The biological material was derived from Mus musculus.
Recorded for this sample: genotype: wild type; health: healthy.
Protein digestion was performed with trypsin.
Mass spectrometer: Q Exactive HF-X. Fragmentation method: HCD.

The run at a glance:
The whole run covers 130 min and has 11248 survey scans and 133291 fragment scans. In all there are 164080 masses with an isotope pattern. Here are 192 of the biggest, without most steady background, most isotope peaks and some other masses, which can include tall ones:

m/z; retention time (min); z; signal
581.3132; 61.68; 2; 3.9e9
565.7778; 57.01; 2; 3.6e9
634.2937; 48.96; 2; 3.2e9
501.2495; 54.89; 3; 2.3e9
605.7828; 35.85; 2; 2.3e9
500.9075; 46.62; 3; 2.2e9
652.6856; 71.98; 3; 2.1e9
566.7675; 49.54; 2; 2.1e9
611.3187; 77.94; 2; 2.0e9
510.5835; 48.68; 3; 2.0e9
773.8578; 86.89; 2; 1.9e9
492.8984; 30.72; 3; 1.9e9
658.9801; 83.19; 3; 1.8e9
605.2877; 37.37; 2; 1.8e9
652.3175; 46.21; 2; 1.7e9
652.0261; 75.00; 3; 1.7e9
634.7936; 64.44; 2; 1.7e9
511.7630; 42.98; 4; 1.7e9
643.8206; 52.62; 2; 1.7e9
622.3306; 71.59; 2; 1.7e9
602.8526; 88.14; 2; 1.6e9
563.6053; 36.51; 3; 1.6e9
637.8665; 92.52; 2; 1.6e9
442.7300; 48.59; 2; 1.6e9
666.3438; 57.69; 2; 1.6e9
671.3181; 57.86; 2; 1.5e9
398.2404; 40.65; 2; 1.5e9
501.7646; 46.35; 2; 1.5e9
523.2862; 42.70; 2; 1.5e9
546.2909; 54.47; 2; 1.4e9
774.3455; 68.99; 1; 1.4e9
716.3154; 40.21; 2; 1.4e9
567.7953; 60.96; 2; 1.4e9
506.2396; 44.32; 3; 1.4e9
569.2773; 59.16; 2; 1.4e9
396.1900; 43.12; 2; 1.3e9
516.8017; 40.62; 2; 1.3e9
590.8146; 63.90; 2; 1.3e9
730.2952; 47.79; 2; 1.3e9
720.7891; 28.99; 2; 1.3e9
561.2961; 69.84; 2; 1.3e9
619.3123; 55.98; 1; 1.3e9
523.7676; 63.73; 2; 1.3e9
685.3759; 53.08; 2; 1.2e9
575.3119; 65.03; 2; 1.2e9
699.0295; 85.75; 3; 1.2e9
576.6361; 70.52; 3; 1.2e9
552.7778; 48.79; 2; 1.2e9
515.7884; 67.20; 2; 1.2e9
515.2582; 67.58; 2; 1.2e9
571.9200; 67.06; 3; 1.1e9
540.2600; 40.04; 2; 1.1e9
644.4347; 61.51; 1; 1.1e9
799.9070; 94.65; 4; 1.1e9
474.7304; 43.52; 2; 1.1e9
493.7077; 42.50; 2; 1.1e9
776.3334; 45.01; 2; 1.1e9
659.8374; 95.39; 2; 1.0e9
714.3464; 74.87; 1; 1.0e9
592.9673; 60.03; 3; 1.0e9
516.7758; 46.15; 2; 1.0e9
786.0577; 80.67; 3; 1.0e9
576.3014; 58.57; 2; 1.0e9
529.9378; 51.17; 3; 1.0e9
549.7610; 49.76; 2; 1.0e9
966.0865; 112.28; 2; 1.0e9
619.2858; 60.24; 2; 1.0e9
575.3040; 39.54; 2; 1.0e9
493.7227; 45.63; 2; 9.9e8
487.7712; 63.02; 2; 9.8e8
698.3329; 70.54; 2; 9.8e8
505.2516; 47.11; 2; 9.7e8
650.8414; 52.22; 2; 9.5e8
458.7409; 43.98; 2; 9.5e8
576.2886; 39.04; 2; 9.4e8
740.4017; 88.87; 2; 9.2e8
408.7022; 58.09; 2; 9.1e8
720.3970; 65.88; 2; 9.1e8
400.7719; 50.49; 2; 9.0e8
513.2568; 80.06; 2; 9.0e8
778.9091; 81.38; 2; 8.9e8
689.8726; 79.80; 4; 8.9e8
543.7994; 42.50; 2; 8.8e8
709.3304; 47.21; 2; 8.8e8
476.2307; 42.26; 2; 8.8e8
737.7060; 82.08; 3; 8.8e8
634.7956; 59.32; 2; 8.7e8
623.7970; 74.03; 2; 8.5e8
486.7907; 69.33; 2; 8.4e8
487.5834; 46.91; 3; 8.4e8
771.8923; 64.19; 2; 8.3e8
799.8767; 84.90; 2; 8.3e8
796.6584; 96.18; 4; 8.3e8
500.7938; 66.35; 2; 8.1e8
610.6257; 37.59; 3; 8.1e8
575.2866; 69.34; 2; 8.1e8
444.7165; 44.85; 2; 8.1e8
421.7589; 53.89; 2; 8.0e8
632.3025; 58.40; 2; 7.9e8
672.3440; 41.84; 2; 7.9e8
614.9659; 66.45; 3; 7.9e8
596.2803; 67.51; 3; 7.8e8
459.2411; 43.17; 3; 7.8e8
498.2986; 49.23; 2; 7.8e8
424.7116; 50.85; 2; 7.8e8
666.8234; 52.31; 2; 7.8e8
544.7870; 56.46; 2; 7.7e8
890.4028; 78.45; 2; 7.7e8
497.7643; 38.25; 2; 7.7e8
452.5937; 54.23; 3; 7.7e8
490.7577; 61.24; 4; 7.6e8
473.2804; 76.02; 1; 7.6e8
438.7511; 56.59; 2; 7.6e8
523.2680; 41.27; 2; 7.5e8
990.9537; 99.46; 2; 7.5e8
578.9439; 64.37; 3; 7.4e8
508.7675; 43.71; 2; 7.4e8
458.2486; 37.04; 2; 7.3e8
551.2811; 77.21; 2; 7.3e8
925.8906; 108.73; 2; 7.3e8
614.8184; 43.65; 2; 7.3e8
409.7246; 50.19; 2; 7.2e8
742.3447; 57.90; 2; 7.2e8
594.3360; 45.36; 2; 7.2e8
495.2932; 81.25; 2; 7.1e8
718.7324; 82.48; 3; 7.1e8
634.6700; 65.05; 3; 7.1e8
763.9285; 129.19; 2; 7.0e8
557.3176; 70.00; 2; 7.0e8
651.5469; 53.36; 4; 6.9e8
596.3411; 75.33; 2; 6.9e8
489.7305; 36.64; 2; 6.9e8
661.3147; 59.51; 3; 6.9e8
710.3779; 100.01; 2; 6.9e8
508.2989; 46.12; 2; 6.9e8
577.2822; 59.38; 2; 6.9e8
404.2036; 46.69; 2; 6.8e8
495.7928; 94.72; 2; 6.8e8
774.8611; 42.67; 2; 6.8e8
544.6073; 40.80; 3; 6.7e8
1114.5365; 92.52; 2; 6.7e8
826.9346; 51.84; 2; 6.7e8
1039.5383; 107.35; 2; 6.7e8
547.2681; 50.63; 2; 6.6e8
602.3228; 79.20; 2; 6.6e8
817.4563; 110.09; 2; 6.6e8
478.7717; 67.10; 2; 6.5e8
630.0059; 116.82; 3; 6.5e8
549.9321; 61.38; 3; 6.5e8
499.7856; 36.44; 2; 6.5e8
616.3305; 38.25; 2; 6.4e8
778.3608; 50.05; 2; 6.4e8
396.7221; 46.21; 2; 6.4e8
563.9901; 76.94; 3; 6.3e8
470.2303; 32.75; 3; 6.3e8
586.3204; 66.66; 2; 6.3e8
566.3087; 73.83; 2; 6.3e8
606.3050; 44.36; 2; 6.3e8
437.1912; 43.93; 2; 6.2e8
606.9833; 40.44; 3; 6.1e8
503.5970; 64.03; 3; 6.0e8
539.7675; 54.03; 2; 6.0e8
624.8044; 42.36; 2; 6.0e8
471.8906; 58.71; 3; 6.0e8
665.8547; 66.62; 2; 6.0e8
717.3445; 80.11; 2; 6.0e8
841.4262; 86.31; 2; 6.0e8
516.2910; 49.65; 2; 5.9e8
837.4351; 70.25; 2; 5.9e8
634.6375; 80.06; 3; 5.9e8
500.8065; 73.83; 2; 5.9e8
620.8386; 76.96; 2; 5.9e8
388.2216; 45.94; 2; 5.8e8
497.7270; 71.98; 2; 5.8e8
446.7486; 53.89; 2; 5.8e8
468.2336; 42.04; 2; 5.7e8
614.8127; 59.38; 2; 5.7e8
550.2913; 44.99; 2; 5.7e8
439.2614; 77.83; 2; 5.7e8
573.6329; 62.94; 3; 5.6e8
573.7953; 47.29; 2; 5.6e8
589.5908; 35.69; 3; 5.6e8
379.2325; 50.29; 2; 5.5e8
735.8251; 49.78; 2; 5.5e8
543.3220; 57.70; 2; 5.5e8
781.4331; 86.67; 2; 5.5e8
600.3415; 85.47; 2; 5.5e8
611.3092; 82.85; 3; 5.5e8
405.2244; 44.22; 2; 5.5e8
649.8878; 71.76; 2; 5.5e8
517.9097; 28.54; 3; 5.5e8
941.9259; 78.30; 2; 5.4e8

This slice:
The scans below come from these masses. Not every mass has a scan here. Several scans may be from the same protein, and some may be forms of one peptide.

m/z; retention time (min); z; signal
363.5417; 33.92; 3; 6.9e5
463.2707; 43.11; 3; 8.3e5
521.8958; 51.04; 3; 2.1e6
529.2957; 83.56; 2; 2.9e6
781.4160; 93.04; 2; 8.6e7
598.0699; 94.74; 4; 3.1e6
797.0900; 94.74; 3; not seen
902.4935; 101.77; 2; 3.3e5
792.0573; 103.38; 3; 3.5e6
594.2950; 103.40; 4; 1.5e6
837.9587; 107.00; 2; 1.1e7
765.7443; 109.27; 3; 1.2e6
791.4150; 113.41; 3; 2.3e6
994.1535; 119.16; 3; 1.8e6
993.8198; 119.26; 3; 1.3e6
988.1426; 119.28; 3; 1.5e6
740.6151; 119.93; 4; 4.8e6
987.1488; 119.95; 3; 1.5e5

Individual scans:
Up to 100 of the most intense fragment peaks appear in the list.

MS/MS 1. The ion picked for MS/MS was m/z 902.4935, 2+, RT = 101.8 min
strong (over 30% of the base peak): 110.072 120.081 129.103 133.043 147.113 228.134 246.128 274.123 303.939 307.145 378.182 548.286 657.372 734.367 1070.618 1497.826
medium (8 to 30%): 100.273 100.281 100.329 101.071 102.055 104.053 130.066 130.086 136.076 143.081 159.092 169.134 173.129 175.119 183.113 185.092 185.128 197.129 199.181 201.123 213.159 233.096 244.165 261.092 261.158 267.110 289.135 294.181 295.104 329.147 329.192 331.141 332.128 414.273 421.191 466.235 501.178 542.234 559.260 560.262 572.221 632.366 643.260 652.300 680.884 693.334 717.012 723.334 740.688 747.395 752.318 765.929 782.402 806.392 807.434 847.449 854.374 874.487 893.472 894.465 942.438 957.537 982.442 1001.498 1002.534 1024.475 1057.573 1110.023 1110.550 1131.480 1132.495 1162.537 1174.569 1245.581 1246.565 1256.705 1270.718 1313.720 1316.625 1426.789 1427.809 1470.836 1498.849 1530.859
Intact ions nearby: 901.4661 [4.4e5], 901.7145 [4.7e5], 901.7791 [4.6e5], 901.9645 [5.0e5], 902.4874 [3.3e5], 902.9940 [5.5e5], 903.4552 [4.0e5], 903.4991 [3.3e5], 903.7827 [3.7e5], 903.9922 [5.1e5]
Peak labels: 147.11 -> y1, 307.15 -> y2, 378.18 -> y3, 548.29 -> y5, 734.37 -> y6, 847.45 -> y7, 1057.57 -> y9, 1270.72 -> y11, 1530.86 -> y13, 765.93 -> y13^2+, 274.12 -> b2, 421.19 -> b3, 747.40 -> b6, 957.54 -> b8, 1070.62 -> b9, 1256.71 -> b10, 1313.72 -> b11, 657.37 -> b11^2+, 1426.79 -> b12, 1497.83 -> b13, 129.10 -> y1-18, 130.09 -> y1-17, 289.14 -> y2-18, 133.04 -> a1, 246.13 -> a2, 120.08 -> immonium F, 159.09 -> immonium W
Sequences that fit:
* C[+57.0215]IFLGRPIIWGLAC[+57.0215]K: 99%

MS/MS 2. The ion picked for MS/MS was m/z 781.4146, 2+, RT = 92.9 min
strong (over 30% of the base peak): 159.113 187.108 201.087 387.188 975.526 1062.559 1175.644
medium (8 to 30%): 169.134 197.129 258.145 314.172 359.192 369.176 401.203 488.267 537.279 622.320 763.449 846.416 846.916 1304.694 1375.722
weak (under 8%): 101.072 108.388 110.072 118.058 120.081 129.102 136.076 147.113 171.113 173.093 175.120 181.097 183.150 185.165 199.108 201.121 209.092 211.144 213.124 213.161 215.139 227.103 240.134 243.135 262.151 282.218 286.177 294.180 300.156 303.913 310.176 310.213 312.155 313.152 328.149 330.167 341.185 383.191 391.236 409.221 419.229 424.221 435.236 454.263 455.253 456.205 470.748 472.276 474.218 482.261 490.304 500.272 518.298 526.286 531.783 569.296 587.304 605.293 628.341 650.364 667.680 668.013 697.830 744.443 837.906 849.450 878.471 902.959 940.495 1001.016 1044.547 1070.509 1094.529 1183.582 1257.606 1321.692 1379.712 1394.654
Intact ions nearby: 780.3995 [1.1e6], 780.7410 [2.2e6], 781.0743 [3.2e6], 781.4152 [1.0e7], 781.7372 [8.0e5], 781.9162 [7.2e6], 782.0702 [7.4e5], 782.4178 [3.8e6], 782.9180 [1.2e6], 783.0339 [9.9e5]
Peak labels: 175.12 -> y1, 262.15 -> y2, 409.22 -> y3, 537.28 -> y4, 650.36 -> y5, 763.45 -> y6, 878.47 -> y7, 975.53 -> y8, 488.27 -> y8^2+, 1062.56 -> y9, 531.78 -> y9^2+, 1175.64 -> y10, 1304.69 -> y11, 1375.72 -> y12, 187.11 -> b2, 258.15 -> b3, 387.19 -> b4, 500.27 -> b5, 587.30 -> b6, 1044.55 -> y9-18, 240.13 -> b3-18, 369.18 -> b4-18, 482.26 -> b5-18, 569.30 -> b6-18, 159.11 -> a2, 359.19 -> a4, 472.28 -> a5, 171.11 -> internal-VA, 173.09 -> internal-AE-28, 201.09 -> internal-AE, 215.14 -> internal-EI-28, 243.14 -> internal-EI, 300.16 -> internal-VAE, 312.16 -> internal-EIS-18, 314.17 -> internal-AEI, 330.17 -> internal-EIS, 401.20 -> internal-AEIS, 101.07 -> immonium Q, 120.08 -> immonium F
Sequences that fit:
* SVAEISPDLIQFSR: 99%
Probable second peptide in the scan: EPIPVLPTVHYNMGGIPTNYK (3+), giving 147.11 -> y1, 227.10 -> b2, 310.18 -> y2, 424.22 -> y3, 622.32 -> y5, 849.45 -> y8, 1094.53 -> y10, 1394.65 -> y12

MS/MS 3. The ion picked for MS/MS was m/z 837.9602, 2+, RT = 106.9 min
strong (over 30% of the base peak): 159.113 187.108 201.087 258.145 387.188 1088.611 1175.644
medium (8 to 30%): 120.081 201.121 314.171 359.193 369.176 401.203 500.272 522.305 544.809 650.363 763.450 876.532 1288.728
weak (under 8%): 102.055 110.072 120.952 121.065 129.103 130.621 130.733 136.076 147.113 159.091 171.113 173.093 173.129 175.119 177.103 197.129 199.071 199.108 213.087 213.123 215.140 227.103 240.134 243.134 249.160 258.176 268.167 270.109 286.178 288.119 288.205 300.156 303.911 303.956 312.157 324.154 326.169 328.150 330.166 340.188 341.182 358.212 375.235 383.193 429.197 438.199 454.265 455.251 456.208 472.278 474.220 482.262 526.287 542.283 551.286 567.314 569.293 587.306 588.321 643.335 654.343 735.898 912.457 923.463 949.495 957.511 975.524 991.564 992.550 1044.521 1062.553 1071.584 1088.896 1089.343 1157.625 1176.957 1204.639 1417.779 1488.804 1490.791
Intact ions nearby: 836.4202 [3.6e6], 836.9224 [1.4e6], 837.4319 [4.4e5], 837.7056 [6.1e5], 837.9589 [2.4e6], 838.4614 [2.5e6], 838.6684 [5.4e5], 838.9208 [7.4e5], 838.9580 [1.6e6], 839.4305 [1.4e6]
Compared with scan 2, this peptide measures about 113.09 Da heavier. Shared peaks include scan 2's b2, b3, b4, b5 and b6. Shifted by that mass: scan 2's y1 to 288.21 (y2 here), y2 to 375.24 (y3 here), y3 to 522.31 (y4 here), y4 to 650.36 (y5 here), y5 to 763.45 (y6 here).
Peak labels: 288.21 -> y2, 375.24 -> y3, 522.31 -> y4, 650.36 -> y5, 763.45 -> y6, 876.53 -> y7, 991.56 -> y8, 1088.61 -> y9, 544.81 -> y9^2+, 1175.64 -> y10, 588.32 -> y10^2+, 1288.73 -> y11, 1417.78 -> y12, 1488.80 -> y13, 187.11 -> b2, 258.15 -> b3, 387.19 -> b4, 500.27 -> b5, 587.31 -> b6, 358.21 -> y3-17, 1071.58 -> y9-17, 1157.63 -> y10-18, 735.90 -> y13-18^2+, 240.13 -> b3-18, 369.18 -> b4-18, 482.26 -> b5-18, 569.29 -> b6-18, 159.11 -> a2, 359.19 -> a4, 472.28 -> a5, 171.11 -> internal-VA, 173.09 -> internal-AE-28, 201.09 -> internal-AE, 213.09 -> internal-PD, 215.14 -> internal-EI-28, 243.13 -> internal-EI, 300.16 -> internal-VAE, 312.16 -> internal-EIS-18, 314.17 -> internal-AEI, 326.17 -> internal-PDL, 330.17 -> internal-EIS, 401.20 -> internal-AEIS, 567.31 -> internal-PDLIQ, 102.06 -> immonium E, 120.08 -> immonium F
Sequences that fit:
* SVAEISPDLIQFSRL: 99%

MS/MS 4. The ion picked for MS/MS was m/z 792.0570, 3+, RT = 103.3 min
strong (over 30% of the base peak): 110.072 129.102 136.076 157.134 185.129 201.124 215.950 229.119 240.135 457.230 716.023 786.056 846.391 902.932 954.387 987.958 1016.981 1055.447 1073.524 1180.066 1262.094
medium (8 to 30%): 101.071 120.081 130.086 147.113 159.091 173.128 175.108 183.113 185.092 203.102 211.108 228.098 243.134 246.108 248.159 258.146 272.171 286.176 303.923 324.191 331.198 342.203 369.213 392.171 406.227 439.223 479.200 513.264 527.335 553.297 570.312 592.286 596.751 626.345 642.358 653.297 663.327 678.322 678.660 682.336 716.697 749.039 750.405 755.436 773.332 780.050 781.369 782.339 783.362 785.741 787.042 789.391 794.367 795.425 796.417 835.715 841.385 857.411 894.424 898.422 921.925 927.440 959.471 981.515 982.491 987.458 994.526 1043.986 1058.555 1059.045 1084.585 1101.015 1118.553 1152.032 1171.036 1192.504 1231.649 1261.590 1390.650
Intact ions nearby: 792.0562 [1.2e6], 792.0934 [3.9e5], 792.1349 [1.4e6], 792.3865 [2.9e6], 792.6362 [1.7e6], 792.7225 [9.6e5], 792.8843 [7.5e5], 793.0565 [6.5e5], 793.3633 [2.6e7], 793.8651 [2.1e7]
Peak labels: 392.17 -> y3, 479.20 -> y4, 592.29 -> y5, 663.33 -> y6, 794.37 -> y7, 954.39 -> y8, 1055.45 -> y9, 1192.50 -> y10, 596.75 -> y10^2+, 653.30 -> y11^2+, 782.34 -> y13^2+, 846.39 -> y14^2+, 902.93 -> y15^2+, 959.47 -> y16^2+, 1016.98 -> y17^2+, 678.32 -> y17^3+, 1073.52 -> y18^2+, 716.02 -> y18^3+, 749.04 -> y19^3+, 229.12 -> b2, 342.20 -> b3, 457.23 -> b4, 570.31 -> b5, 773.33 -> y13-18^2+, 894.42 -> y15-17^2+, 211.11 -> b2-18, 324.19 -> b3-18, 439.22 -> b4-18, 201.12 -> a2, 786.06 -> p-18^3+, 240.14 -> internal-KE-18, 243.13 -> internal-EL, 258.15 -> internal-KE, 110.07 -> immonium H, 678.66 -> y17^3+ M+1
Sequences that fit:
* EVLDILKEELHTC[+57.0215]MALSGC[+57.0215]R: 99%
Probable second peptide in the scan: IATTSGLYGTNLMEHTEIDHWLEFSATK (4+), giving 147.11 -> y1, 185.13 -> b2, 248.16 -> y2, 286.18 -> b3, 406.23 -> y4, 553.30 -> y5, 682.34 -> y6, 795.43 -> y7

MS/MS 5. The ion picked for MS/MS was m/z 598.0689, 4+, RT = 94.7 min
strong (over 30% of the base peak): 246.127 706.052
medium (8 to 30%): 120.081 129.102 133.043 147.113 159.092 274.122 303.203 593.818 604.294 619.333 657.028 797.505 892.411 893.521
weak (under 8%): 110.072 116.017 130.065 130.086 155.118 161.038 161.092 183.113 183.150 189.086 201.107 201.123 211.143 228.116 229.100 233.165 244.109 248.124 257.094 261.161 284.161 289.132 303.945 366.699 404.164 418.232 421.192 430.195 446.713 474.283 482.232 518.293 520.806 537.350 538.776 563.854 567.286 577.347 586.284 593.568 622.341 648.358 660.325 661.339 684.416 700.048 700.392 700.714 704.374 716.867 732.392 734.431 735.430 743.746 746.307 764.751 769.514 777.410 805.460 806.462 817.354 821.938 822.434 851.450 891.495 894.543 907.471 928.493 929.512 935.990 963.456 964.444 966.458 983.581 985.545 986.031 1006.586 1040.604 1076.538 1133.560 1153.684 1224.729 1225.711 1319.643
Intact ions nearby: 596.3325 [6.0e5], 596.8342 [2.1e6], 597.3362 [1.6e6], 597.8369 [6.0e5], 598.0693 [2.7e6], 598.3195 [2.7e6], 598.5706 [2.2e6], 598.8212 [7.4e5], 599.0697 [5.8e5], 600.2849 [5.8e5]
Compared with scan 1, this peptide measures about 585.27 Da heavier. The peaks in common include scan 1's b2, b3 and y1. Shifted by that mass: that scan's y3 to 963.46 (y9 here), y5 to 1133.56 (y11 here), y6 to 1319.64 (y12 here).
Peak labels: 147.11 -> y1, 303.20 -> y3, 418.23 -> y4, 604.29 -> y6, 732.39 -> y7, 366.70 -> y7^2+, 446.71 -> y8^2+, 963.46 -> y9, 482.23 -> y9^2+, 1076.54 -> y10, 538.78 -> y10^2+, 1133.56 -> y11, 567.29 -> y11^2+, 1319.64 -> y12, 660.33 -> y12^2+, 716.87 -> y13^2+, 821.94 -> y15^2+, 928.49 -> y17^2+, 619.33 -> y17^3+, 657.03 -> y18^3+, 706.05 -> y19^3+, 743.75 -> y20^3+, 274.12 -> b2, 421.19 -> b3, 129.10 -> y1-18, 130.09 -> y1-17, 201.11 -> y4-17^2+, 586.28 -> y6-18, 648.36 -> b11-18^2+, 133.04 -> a1, 246.13 -> a2, 593.57 -> p-18^4+, 593.82 -> p-17^4+, 183.15 -> internal-PI-28, 211.14 -> internal-PI, 233.17 -> internal-IF-28, 244.11 -> internal-WG, 261.16 -> internal-IF, 289.13 -> internal-C[+57.0215]K, 430.20 -> internal-KGED, 474.28 -> internal-FLGR, 120.08 -> immonium F, 159.09 -> immonium W, 822.43 -> y15^2+ M+1
Sequences that fit:
* C[+57.0215]IFLGRPIIWGLAC[+57.0215]KGEDGVK: 99%

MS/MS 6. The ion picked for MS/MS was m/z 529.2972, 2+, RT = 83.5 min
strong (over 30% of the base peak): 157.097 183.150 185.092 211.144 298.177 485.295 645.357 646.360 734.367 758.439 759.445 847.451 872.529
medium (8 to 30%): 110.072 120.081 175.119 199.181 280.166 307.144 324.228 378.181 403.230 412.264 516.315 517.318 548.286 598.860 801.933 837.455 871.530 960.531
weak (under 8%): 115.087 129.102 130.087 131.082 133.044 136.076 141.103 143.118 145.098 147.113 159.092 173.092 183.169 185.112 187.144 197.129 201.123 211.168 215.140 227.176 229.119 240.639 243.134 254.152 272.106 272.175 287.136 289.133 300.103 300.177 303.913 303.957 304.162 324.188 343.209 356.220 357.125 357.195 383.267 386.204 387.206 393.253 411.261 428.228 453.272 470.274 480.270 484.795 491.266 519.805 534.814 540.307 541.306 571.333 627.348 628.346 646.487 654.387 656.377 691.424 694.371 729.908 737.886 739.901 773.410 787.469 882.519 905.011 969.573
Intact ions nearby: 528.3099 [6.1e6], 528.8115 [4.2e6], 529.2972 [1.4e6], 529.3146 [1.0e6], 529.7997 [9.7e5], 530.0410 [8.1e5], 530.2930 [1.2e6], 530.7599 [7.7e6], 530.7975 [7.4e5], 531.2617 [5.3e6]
Relative to scan 1, this peptide measures about 746.39 Da lighter. The peaks in common include that scan's y1, y2, y3, y5, y6 and y7. Moved by the same mass: that scan's b8 to 211.14 (b2 here), b9 to 324.23 (b3 here).
Peak labels: 147.11 -> y1, 307.14 -> y2, 378.18 -> y3, 491.27 -> y4, 548.29 -> y5, 734.37 -> y6, 847.45 -> y7, 960.53 -> y8, 211.14 -> b2, 324.23 -> b3, 129.10 -> y1-18, 130.09 -> y1-17, 289.13 -> y2-18, 183.15 -> a2, 357.20 -> internal-IWG, 428.23 -> internal-WGLA, 470.27 -> internal-IIWG, 133.04 -> immonium C(cam), 159.09 -> immonium W
Sequences that fit:
* PIIWGLAC[+57.0215]K: 99%

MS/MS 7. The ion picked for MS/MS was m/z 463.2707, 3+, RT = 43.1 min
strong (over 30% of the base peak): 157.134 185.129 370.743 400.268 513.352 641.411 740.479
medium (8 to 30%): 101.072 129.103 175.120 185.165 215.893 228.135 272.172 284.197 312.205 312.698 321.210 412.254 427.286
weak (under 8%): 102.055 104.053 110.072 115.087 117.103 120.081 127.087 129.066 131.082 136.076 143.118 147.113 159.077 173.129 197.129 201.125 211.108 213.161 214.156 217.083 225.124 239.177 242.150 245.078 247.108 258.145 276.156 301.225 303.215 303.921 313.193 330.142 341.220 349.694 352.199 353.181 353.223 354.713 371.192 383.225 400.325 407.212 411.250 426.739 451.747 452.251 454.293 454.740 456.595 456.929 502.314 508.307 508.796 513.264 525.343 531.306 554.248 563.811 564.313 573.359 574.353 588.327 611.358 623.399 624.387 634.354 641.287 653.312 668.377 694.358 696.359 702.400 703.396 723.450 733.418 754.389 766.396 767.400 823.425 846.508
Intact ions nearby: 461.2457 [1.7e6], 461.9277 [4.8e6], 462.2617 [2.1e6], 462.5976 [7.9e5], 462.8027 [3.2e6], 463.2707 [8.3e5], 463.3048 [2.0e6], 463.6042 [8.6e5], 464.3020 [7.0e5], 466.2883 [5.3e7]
Peak labels: 175.12 -> y1, 303.22 -> y2, 634.35 -> y5, 733.42 -> y6, 846.51 -> y7, 531.31 -> y9^2+, 588.33 -> y10^2+, 213.16 -> b2, 185.17 -> a2, 101.07 -> immonium Q, 102.06 -> immonium E
Sequences that fit:
* LVNSQLVTTEKR: 90%

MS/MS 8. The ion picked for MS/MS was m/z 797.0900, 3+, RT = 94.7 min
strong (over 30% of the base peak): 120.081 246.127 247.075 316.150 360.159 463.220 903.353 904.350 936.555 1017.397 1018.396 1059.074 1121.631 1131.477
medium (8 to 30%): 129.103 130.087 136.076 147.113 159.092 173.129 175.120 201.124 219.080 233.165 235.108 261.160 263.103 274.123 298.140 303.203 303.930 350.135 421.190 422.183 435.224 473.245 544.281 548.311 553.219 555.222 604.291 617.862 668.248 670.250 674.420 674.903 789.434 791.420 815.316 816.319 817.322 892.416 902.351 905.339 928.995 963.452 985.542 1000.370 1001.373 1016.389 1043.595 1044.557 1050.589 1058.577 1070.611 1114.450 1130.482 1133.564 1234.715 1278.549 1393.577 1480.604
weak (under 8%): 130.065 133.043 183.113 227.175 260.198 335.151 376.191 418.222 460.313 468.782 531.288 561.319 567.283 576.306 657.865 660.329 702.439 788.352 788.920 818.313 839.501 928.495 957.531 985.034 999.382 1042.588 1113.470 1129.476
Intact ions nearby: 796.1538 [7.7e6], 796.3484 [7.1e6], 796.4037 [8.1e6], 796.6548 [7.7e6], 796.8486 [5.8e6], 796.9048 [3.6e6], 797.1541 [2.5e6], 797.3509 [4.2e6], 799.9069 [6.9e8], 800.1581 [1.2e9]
The same neutral mass as scan 5, in a different charge state and at about the same time. Recurring here: scan 5's y3, y4, y6, y9, y11, y11^2+, y12^2+ and y17^2+.
Peak labels: 147.11 -> y1, 303.20 -> y3, 418.22 -> y4, 604.29 -> y6, 892.42 -> y8, 963.45 -> y9, 1133.56 -> y11, 567.28 -> y11^2+, 660.33 -> y12^2+, 928.50 -> y17^2+, 985.03 -> y18^2+, 1058.58 -> y19^2+, 274.12 -> b2, 421.19 -> b3, 957.53 -> b8, 1070.61 -> b9, 129.10 -> y1-18, 130.09 -> y1-17, 133.04 -> a1, 246.13 -> a2, 791.42 -> p-17^3+, 120.08 -> immonium F, 159.09 -> immonium W, 929.00 -> y17^2+ M+1, 985.54 -> y18^2+ M+1, 1059.07 -> y19^2+ M+1
Sequences that fit:
* C[+57.0215]IFLGRPIIWGLAC[+57.0215]KGEDGVK: 99%

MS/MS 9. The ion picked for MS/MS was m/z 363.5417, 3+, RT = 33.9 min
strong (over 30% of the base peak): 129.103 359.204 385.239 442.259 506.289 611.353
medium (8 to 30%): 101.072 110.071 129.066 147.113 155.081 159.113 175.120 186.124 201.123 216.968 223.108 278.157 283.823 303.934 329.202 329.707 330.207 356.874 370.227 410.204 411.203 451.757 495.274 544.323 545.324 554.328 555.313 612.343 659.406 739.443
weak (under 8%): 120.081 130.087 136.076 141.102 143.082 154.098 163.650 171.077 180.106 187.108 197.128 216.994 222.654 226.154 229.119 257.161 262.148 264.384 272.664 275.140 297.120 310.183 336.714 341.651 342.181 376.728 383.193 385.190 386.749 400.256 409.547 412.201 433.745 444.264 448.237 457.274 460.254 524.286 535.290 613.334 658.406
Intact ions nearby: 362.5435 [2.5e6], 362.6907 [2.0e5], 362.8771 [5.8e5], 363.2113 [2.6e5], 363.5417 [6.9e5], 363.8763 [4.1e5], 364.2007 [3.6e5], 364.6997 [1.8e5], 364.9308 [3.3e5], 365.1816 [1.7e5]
Peak labels: 147.11 -> y1, 400.26 -> y4, 457.27 -> y5, 554.33 -> y6, 611.35 -> y7, 739.44 -> y8, 370.23 -> y8^2+, 451.76 -> y9^2+, 495.27 -> y10^2+, 187.11 -> b2, 535.29 -> b5, 129.10 -> y1-18, 130.09 -> y1-17, 460.25 -> b4-18, 385.19 -> b8-17^2+, 159.11 -> a2, 136.08 -> immonium Y
Sequences that fit:
* VSYKGPGPGVK: 99%

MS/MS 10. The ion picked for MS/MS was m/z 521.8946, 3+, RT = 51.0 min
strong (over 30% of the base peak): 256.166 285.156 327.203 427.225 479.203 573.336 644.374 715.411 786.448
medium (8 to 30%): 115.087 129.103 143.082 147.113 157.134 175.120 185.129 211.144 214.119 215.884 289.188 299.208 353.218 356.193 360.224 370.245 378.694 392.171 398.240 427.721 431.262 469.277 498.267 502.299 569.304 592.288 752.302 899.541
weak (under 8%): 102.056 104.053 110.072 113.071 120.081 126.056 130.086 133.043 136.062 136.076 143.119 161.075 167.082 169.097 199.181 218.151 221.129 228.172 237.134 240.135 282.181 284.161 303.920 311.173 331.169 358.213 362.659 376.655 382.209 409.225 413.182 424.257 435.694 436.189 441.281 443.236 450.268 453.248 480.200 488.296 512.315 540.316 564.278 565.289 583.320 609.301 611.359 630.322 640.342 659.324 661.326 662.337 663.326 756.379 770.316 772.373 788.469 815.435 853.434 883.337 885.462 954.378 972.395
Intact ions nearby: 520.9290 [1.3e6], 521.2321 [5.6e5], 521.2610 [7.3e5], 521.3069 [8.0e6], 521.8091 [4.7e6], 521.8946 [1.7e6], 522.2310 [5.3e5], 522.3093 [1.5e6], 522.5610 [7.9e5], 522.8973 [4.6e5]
Against scan 4, the neutral mass is about 810.49 Da lighter. Shared peaks include scan 4's y3, y4, y5 and y6.
Peak labels: 175.12 -> y1, 392.17 -> y3, 479.20 -> y4, 592.29 -> y5, 663.33 -> y6, 770.32 -> b6, 972.40 -> b8, 752.30 -> b6-18, 376.66 -> b6-18^2+, 102.06 -> a1, 104.05 -> immonium M, 110.07 -> immonium H, 133.04 -> immonium C(cam)
Sequences that fit:
* EELHTC[+57.0215]MALSGC[+57.0215]R: 90%
Probable second peptide in the scan: AAIAAAAAAAAAK (2+), giving 143.08 -> b2, 147.11 -> y1, 218.15 -> y2, 256.17 -> b3, 289.19 -> y3, 327.20 -> b4, 360.22 -> y4, 398.24 -> b5, 431.26 -> y5, 469.28 -> b6, 502.30 -> y6, 540.32 -> b7, 573.34 -> y7, 644.37 -> y8, 715.41 -> y9, 786.45 -> y10

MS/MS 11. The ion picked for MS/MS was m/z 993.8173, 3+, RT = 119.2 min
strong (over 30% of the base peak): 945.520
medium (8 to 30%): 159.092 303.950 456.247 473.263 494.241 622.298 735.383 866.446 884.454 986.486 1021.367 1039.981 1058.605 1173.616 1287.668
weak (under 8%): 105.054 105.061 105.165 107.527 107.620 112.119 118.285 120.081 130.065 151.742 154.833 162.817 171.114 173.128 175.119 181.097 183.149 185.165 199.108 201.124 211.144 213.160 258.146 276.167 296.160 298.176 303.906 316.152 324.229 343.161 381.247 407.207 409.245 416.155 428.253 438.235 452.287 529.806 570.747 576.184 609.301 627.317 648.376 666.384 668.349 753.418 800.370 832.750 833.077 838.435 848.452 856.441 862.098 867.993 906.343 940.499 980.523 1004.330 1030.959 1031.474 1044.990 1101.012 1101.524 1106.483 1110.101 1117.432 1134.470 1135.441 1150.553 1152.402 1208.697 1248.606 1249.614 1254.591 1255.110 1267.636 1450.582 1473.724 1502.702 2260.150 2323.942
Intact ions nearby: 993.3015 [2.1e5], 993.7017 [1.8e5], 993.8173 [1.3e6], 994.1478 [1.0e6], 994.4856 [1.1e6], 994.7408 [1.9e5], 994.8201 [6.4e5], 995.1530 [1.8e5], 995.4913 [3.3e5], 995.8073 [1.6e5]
Peak labels: 175.12 -> y1, 276.17 -> y2, 407.21 -> y3, 494.24 -> y4, 622.30 -> y5, 735.38 -> y6, 945.52 -> y8, 473.26 -> y8^2+, 1058.61 -> y9, 529.81 -> y9^2+, 1287.67 -> y11, 258.15 -> b3, 456.25 -> b5, 666.38 -> b7, 753.42 -> b8, 884.45 -> b9, 438.24 -> b5-18, 648.38 -> b7-18, 866.45 -> b9-18, 428.25 -> a5, 171.11 -> internal-GL, 173.13 -> internal-LS-28, 181.10 -> internal-PT-18, 183.15 -> internal-LP-28, 199.11 -> internal-PT, 201.12 -> internal-LS, 211.14 -> internal-LP, 296.16 -> internal-PTP, 298.18 -> internal-PLS, 324.23 -> internal-LPL, 343.16 -> internal-NDL, 409.25 -> internal-LPTP, 416.16 -> internal-WND, 452.29 -> internal-PLLQ, 576.18 -> internal-C[+57.0215]WND, 627.32 -> internal-PTPLSM, 159.09 -> immonium W
Sequences that fit:
* SGLPTPLSMP[+15.9949]SSSSC[+57.0215]WNDLPLLQSMTR isolated at M+1: 85%

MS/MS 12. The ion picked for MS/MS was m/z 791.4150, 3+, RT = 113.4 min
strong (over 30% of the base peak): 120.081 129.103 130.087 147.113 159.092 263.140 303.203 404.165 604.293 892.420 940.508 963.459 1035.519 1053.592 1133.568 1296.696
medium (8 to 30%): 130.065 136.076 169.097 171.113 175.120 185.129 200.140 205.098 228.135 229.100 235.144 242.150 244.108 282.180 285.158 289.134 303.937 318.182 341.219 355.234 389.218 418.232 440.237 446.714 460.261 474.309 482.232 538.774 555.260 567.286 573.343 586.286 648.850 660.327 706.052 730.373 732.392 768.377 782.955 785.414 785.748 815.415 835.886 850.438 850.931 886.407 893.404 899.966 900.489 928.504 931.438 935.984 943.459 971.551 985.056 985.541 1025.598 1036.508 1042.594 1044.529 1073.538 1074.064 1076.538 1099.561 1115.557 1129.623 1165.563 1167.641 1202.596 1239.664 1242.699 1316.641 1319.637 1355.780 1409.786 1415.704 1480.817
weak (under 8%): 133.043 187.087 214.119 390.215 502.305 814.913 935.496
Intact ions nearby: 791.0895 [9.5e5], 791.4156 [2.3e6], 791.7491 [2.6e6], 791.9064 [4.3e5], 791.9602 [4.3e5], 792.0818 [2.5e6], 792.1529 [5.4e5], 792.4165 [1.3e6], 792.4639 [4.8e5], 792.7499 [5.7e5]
Relative to scan 5, this peptide measures about 17.02 Da lighter. The peaks in common include scan 5's y10, y10^2+, y11, y11^2+, y12, y12^2+, y17^2+ and y19^3+. Shifted by that mass: scan 5's b3 to 404.17.
Peak labels: 147.11 -> y1, 303.20 -> y3, 418.23 -> y4, 604.29 -> y6, 732.39 -> y7, 892.42 -> y8, 446.71 -> y8^2+, 963.46 -> y9, 482.23 -> y9^2+, 1076.54 -> y10, 538.77 -> y10^2+, 1133.57 -> y11, 567.29 -> y11^2+, 1319.64 -> y12, 660.33 -> y12^2+, 928.50 -> y17^2+, 706.05 -> y19^3+, 404.17 -> b3, 730.37 -> b6, 940.51 -> b8, 1053.59 -> b9, 1239.66 -> b10, 1296.70 -> b11, 648.85 -> b11^2+, 1409.79 -> b12, 1480.82 -> b13, 1035.52 -> b18^2+, 129.10 -> y1-18, 130.09 -> y1-17, 586.29 -> y6-18, 1115.56 -> y11-18, 1415.70 -> y13-17, 229.10 -> a2, 1025.60 -> a9, 785.41 -> p-18^3+, 785.75 -> p-17^3+, 171.11 -> internal-LG, 185.13 -> internal-LA, 242.15 -> internal-GLA, 244.11 -> internal-WG, 289.13 -> internal-C[+57.0215]K, 318.18 -> internal-FLG, 120.08 -> immonium F, 133.04 -> immonium C(cam), 159.09 -> immonium W
Sequences that fit:
* C[+39.9949]IFLGRPIIWGLAC[+57.0215]KGEDGVK: 70%

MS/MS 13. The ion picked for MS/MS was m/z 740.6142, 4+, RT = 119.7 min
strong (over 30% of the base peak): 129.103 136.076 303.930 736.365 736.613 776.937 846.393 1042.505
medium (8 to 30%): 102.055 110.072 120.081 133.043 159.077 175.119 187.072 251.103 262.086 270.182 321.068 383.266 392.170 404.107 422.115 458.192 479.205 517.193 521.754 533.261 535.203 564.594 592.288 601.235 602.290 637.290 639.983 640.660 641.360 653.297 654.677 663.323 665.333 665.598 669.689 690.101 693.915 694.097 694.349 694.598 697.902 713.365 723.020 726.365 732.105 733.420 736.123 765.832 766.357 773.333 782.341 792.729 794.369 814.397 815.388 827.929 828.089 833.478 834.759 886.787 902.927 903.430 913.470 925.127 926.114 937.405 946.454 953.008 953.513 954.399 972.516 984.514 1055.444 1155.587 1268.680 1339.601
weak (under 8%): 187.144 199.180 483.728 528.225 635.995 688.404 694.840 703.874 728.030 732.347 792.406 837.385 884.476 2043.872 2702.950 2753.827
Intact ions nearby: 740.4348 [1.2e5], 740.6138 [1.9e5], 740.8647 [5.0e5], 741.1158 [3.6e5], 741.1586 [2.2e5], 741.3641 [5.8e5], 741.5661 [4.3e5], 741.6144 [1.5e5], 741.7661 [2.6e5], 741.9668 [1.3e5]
Against scan 4, the neutral mass is about 585.28 Da heavier. Shared peaks include that scan's y6, y7, y8, y9, y11^2+, y13^2+, y14^2+ and y15^2+. Shifted by that mass: scan 4's b2 to 814.40 (b8 here), b4 to 1042.51 (b10 here), b5 to 1155.59 (b11 here).
Peak labels: 175.12 -> y1, 392.17 -> y3, 479.21 -> y4, 592.29 -> y5, 663.32 -> y6, 794.37 -> y7, 954.40 -> y8, 1055.44 -> y9, 528.23 -> y9^2+, 653.30 -> y11^2+, 782.34 -> y13^2+, 846.39 -> y14^2+, 564.59 -> y14^3+, 902.93 -> y15^2+, 602.29 -> y15^3+, 639.98 -> y16^3+, 834.76 -> y21^3+, 886.79 -> y23^3+, 925.13 -> y24^3+, 694.10 -> y24^4+, 187.07 -> b2, 458.19 -> b5, 814.40 -> b8, 1042.51 -> b10, 521.75 -> b10^2+, 1155.59 -> b11, 1268.68 -> b12, 827.93 -> b15^2+, 884.48 -> b16^2+, 953.01 -> b17^2+, 773.33 -> y13-18^2+, 837.39 -> y14-18^2+, 159.08 -> a2, 736.37 -> p-17^4+, 102.06 -> immonium E, 110.07 -> immonium H, 133.04 -> immonium C(cam), 694.35 -> y24^4+ M+1, 694.60 -> y24^4+ M+2, 736.61 -> p-17^4+ M+1, 903.43 -> y15^2+ M+1, 953.51 -> b17^2+ M+1
Sequences that fit:
* GEDGVKEVLDILKEELHTC[+57.0215]MALSGC[+57.0215]R: 99%

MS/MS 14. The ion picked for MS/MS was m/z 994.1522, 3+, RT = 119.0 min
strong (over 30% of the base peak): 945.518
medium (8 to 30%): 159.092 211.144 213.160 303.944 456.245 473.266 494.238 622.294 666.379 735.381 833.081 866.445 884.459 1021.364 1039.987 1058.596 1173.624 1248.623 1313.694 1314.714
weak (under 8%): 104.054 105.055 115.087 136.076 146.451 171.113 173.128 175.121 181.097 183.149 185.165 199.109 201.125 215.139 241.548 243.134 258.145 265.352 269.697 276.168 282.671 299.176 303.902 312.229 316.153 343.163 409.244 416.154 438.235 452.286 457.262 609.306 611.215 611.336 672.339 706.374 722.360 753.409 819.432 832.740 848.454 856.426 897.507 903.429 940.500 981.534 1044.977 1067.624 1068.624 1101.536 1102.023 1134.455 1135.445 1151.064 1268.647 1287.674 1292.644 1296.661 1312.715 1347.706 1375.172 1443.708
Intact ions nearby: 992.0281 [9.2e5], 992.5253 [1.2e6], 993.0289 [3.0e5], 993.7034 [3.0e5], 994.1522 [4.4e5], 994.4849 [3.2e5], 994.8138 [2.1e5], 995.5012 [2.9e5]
Peak labels: 175.12 -> y1, 276.17 -> y2, 494.24 -> y4, 622.29 -> y5, 735.38 -> y6, 848.45 -> y7, 945.52 -> y8, 473.27 -> y8^2+, 1058.60 -> y9, 1173.62 -> y10, 1287.67 -> y11, 258.15 -> b3, 456.25 -> b5, 666.38 -> b7, 753.41 -> b8, 884.46 -> b9, 438.24 -> b5-18, 866.45 -> b9-18, 171.11 -> internal-GL, 173.13 -> internal-LS-28, 181.10 -> internal-PT-18, 183.15 -> internal-LP-28, 199.11 -> internal-PT, 201.13 -> internal-LS, 211.14 -> internal-LP, 343.16 -> internal-NDL, 409.24 -> internal-LPTP, 416.15 -> internal-WND, 452.29 -> internal-PLLQ, 104.05 -> immonium M, 159.09 -> immonium W
Sequences that fit:
* SGLPTPLSMP[+15.9949]SSSSC[+57.0215]WNDLPLLQSMTR isolated at M+2: 65%
* SGLPTPLSM[+15.9949]PSSSSC[+57.0215]WNDLPLLQSMTR isolated at M+2: 20%
Same sequence; the site is what is uncertain.

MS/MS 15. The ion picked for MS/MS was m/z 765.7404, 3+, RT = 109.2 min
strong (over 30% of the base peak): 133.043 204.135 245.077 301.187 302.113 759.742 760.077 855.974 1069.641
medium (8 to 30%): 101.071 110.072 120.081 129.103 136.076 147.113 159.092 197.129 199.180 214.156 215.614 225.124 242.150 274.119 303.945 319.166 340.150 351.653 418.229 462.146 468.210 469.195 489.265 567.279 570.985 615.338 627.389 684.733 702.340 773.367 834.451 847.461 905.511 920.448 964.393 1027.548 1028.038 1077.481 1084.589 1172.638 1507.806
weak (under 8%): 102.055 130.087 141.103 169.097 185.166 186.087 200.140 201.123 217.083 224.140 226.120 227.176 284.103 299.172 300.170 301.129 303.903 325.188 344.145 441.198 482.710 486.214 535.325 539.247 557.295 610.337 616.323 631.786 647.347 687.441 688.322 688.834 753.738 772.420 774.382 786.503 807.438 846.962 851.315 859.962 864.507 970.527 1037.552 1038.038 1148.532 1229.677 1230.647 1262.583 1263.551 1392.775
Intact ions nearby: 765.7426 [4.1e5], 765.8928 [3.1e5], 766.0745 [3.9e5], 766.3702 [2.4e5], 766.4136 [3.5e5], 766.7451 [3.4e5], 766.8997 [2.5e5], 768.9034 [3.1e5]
Peak labels: 147.11 -> y1, 204.14 -> y2, 319.17 -> y3, 418.23 -> y4, 489.27 -> y5, 807.44 -> y16^2+, 855.97 -> y17^2+, 905.51 -> y18^2+, 1027.55 -> y20^2+, 242.15 -> b2, 486.21 -> b4, 129.10 -> y1-18, 130.09 -> y1-17, 846.96 -> y17-18^2+, 847.46 -> y17-17^2+, 224.14 -> b2-18, 225.12 -> b2-17, 340.15 -> b3-17, 468.21 -> b4-18, 469.20 -> b4-17, 567.28 -> b5-18, 859.96 -> b16-17^2+, 1037.55 -> b20-18^2+, 1038.04 -> b20-17^2+, 101.07 -> a1, 214.16 -> a2, 759.74 -> p-18^3+, 760.08 -> p-17^3+, 344.15 -> internal-DEV, 441.20 -> internal-DEVP, 102.06 -> immonium E
Sequences that fit:
* QLDEVPASIDALREVVAAVN[+0.9840]GK: 90%

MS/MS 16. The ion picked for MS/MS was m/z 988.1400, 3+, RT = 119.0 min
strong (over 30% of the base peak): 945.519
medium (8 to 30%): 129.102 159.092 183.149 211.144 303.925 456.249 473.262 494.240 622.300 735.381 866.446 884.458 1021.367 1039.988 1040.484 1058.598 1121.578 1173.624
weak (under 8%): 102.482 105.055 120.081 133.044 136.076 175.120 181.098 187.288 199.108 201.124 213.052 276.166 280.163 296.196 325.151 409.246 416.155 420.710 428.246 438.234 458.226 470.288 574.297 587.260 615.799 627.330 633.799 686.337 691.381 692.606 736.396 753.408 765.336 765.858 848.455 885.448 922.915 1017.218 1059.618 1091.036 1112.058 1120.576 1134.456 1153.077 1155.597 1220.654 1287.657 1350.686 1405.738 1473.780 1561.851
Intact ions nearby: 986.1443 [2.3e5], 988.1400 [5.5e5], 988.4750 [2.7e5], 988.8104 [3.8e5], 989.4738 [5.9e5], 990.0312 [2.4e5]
Peak labels: 175.12 -> y1, 276.17 -> y2, 494.24 -> y4, 622.30 -> y5, 735.38 -> y6, 848.46 -> y7, 945.52 -> y8, 473.26 -> y8^2+, 1058.60 -> y9, 1173.62 -> y10, 1287.66 -> y11, 1473.78 -> y12, 1039.99 -> y18^2+, 456.25 -> b5, 753.41 -> b8, 884.46 -> b9, 1155.60 -> y10-18, 438.23 -> b5-18, 866.45 -> b9-18, 181.10 -> internal-PT-18, 183.15 -> internal-LP-28, 199.11 -> internal-PT, 201.12 -> internal-LS, 211.14 -> internal-LP, 409.25 -> internal-LPTP, 416.16 -> internal-WND, 133.04 -> immonium C(cam), 159.09 -> immonium W, 1040.48 -> y18^2+ M+1
Sequences that fit:
* SGLPTPLSMPSSSSC[+57.0215]WNDLPLLQSMTR: 99%

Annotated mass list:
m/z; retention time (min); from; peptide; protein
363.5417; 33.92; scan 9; VSYKGPGPGVK; St6gal1
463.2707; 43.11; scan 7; LVNSQLVTTEKR; St6gal1
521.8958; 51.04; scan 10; EELHTC[+57.0215]MALSGC[+57.0215]R; Hao2
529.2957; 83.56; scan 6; PIIWGLAC[+57.0215]K; Hao2
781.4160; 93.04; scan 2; SVAEISPDLIQFSR; Hao2
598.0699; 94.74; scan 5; C[+57.0215]IFLGRPIIWGLAC[+57.0215]KGEDGVK; Hao2
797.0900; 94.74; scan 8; C[+57.0215]IFLGRPIIWGLAC[+57.0215]KGEDGVK; Hao2
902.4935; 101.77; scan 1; C[+57.0215]IFLGRPIIWGLAC[+57.0215]K; Hao2
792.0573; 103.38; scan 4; EVLDILKEELHTC[+57.0215]MALSGC[+57.0215]R; Hao2
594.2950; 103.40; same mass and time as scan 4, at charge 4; EVLDILKEELHTC[+57.0215]MALSGC[+57.0215]R; Hao2
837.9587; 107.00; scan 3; SVAEISPDLIQFSRL; Hao2
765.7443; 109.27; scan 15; QLDEVPASIDALREVVAAVN[+0.9840]GK; Hao2
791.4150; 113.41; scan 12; C[+39.9949]IFLGRPIIWGLAC[+57.0215]KGEDGVK (uncertain); Hao2, if the peptide is right
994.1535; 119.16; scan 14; SGLPTPLSMP[+15.9949]SSSSC[+57.0215]WNDLPLLQSMTR isolated at M+2 (site uncertain); Hao2
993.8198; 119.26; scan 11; SGLPTPLSMP[+15.9949]SSSSC[+57.0215]WNDLPLLQSMTR isolated at M+1; Hao2
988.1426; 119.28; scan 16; SGLPTPLSMPSSSSC[+57.0215]WNDLPLLQSMTR; Hao2
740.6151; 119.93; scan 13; GEDGVKEVLDILKEELHTC[+57.0215]MALSGC[+57.0215]R; Hao2
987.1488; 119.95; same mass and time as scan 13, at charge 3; GEDGVKEVLDILKEELHTC[+57.0215]MALSGC[+57.0215]R; Hao2

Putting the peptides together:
- Scans 1, 2, 3, 4, 5, 6, 8, 10, 11, 13, 14, 15 and 16: 10 peptides of 2-Hydroxyacid oxidase 2 (Hao2, Q9NYQ2). These scans cover residues 192-218, 252-273 and 298-353 of its 353 residues. Scan 12 may belong here too.
- Scans 7 and 9: 2 peptides of Beta-galactoside alpha-2,6-sialyltransferase 1 (St6gal1, Q64685). These scans cover residues 121-131 and 228-239 of its 403 residues.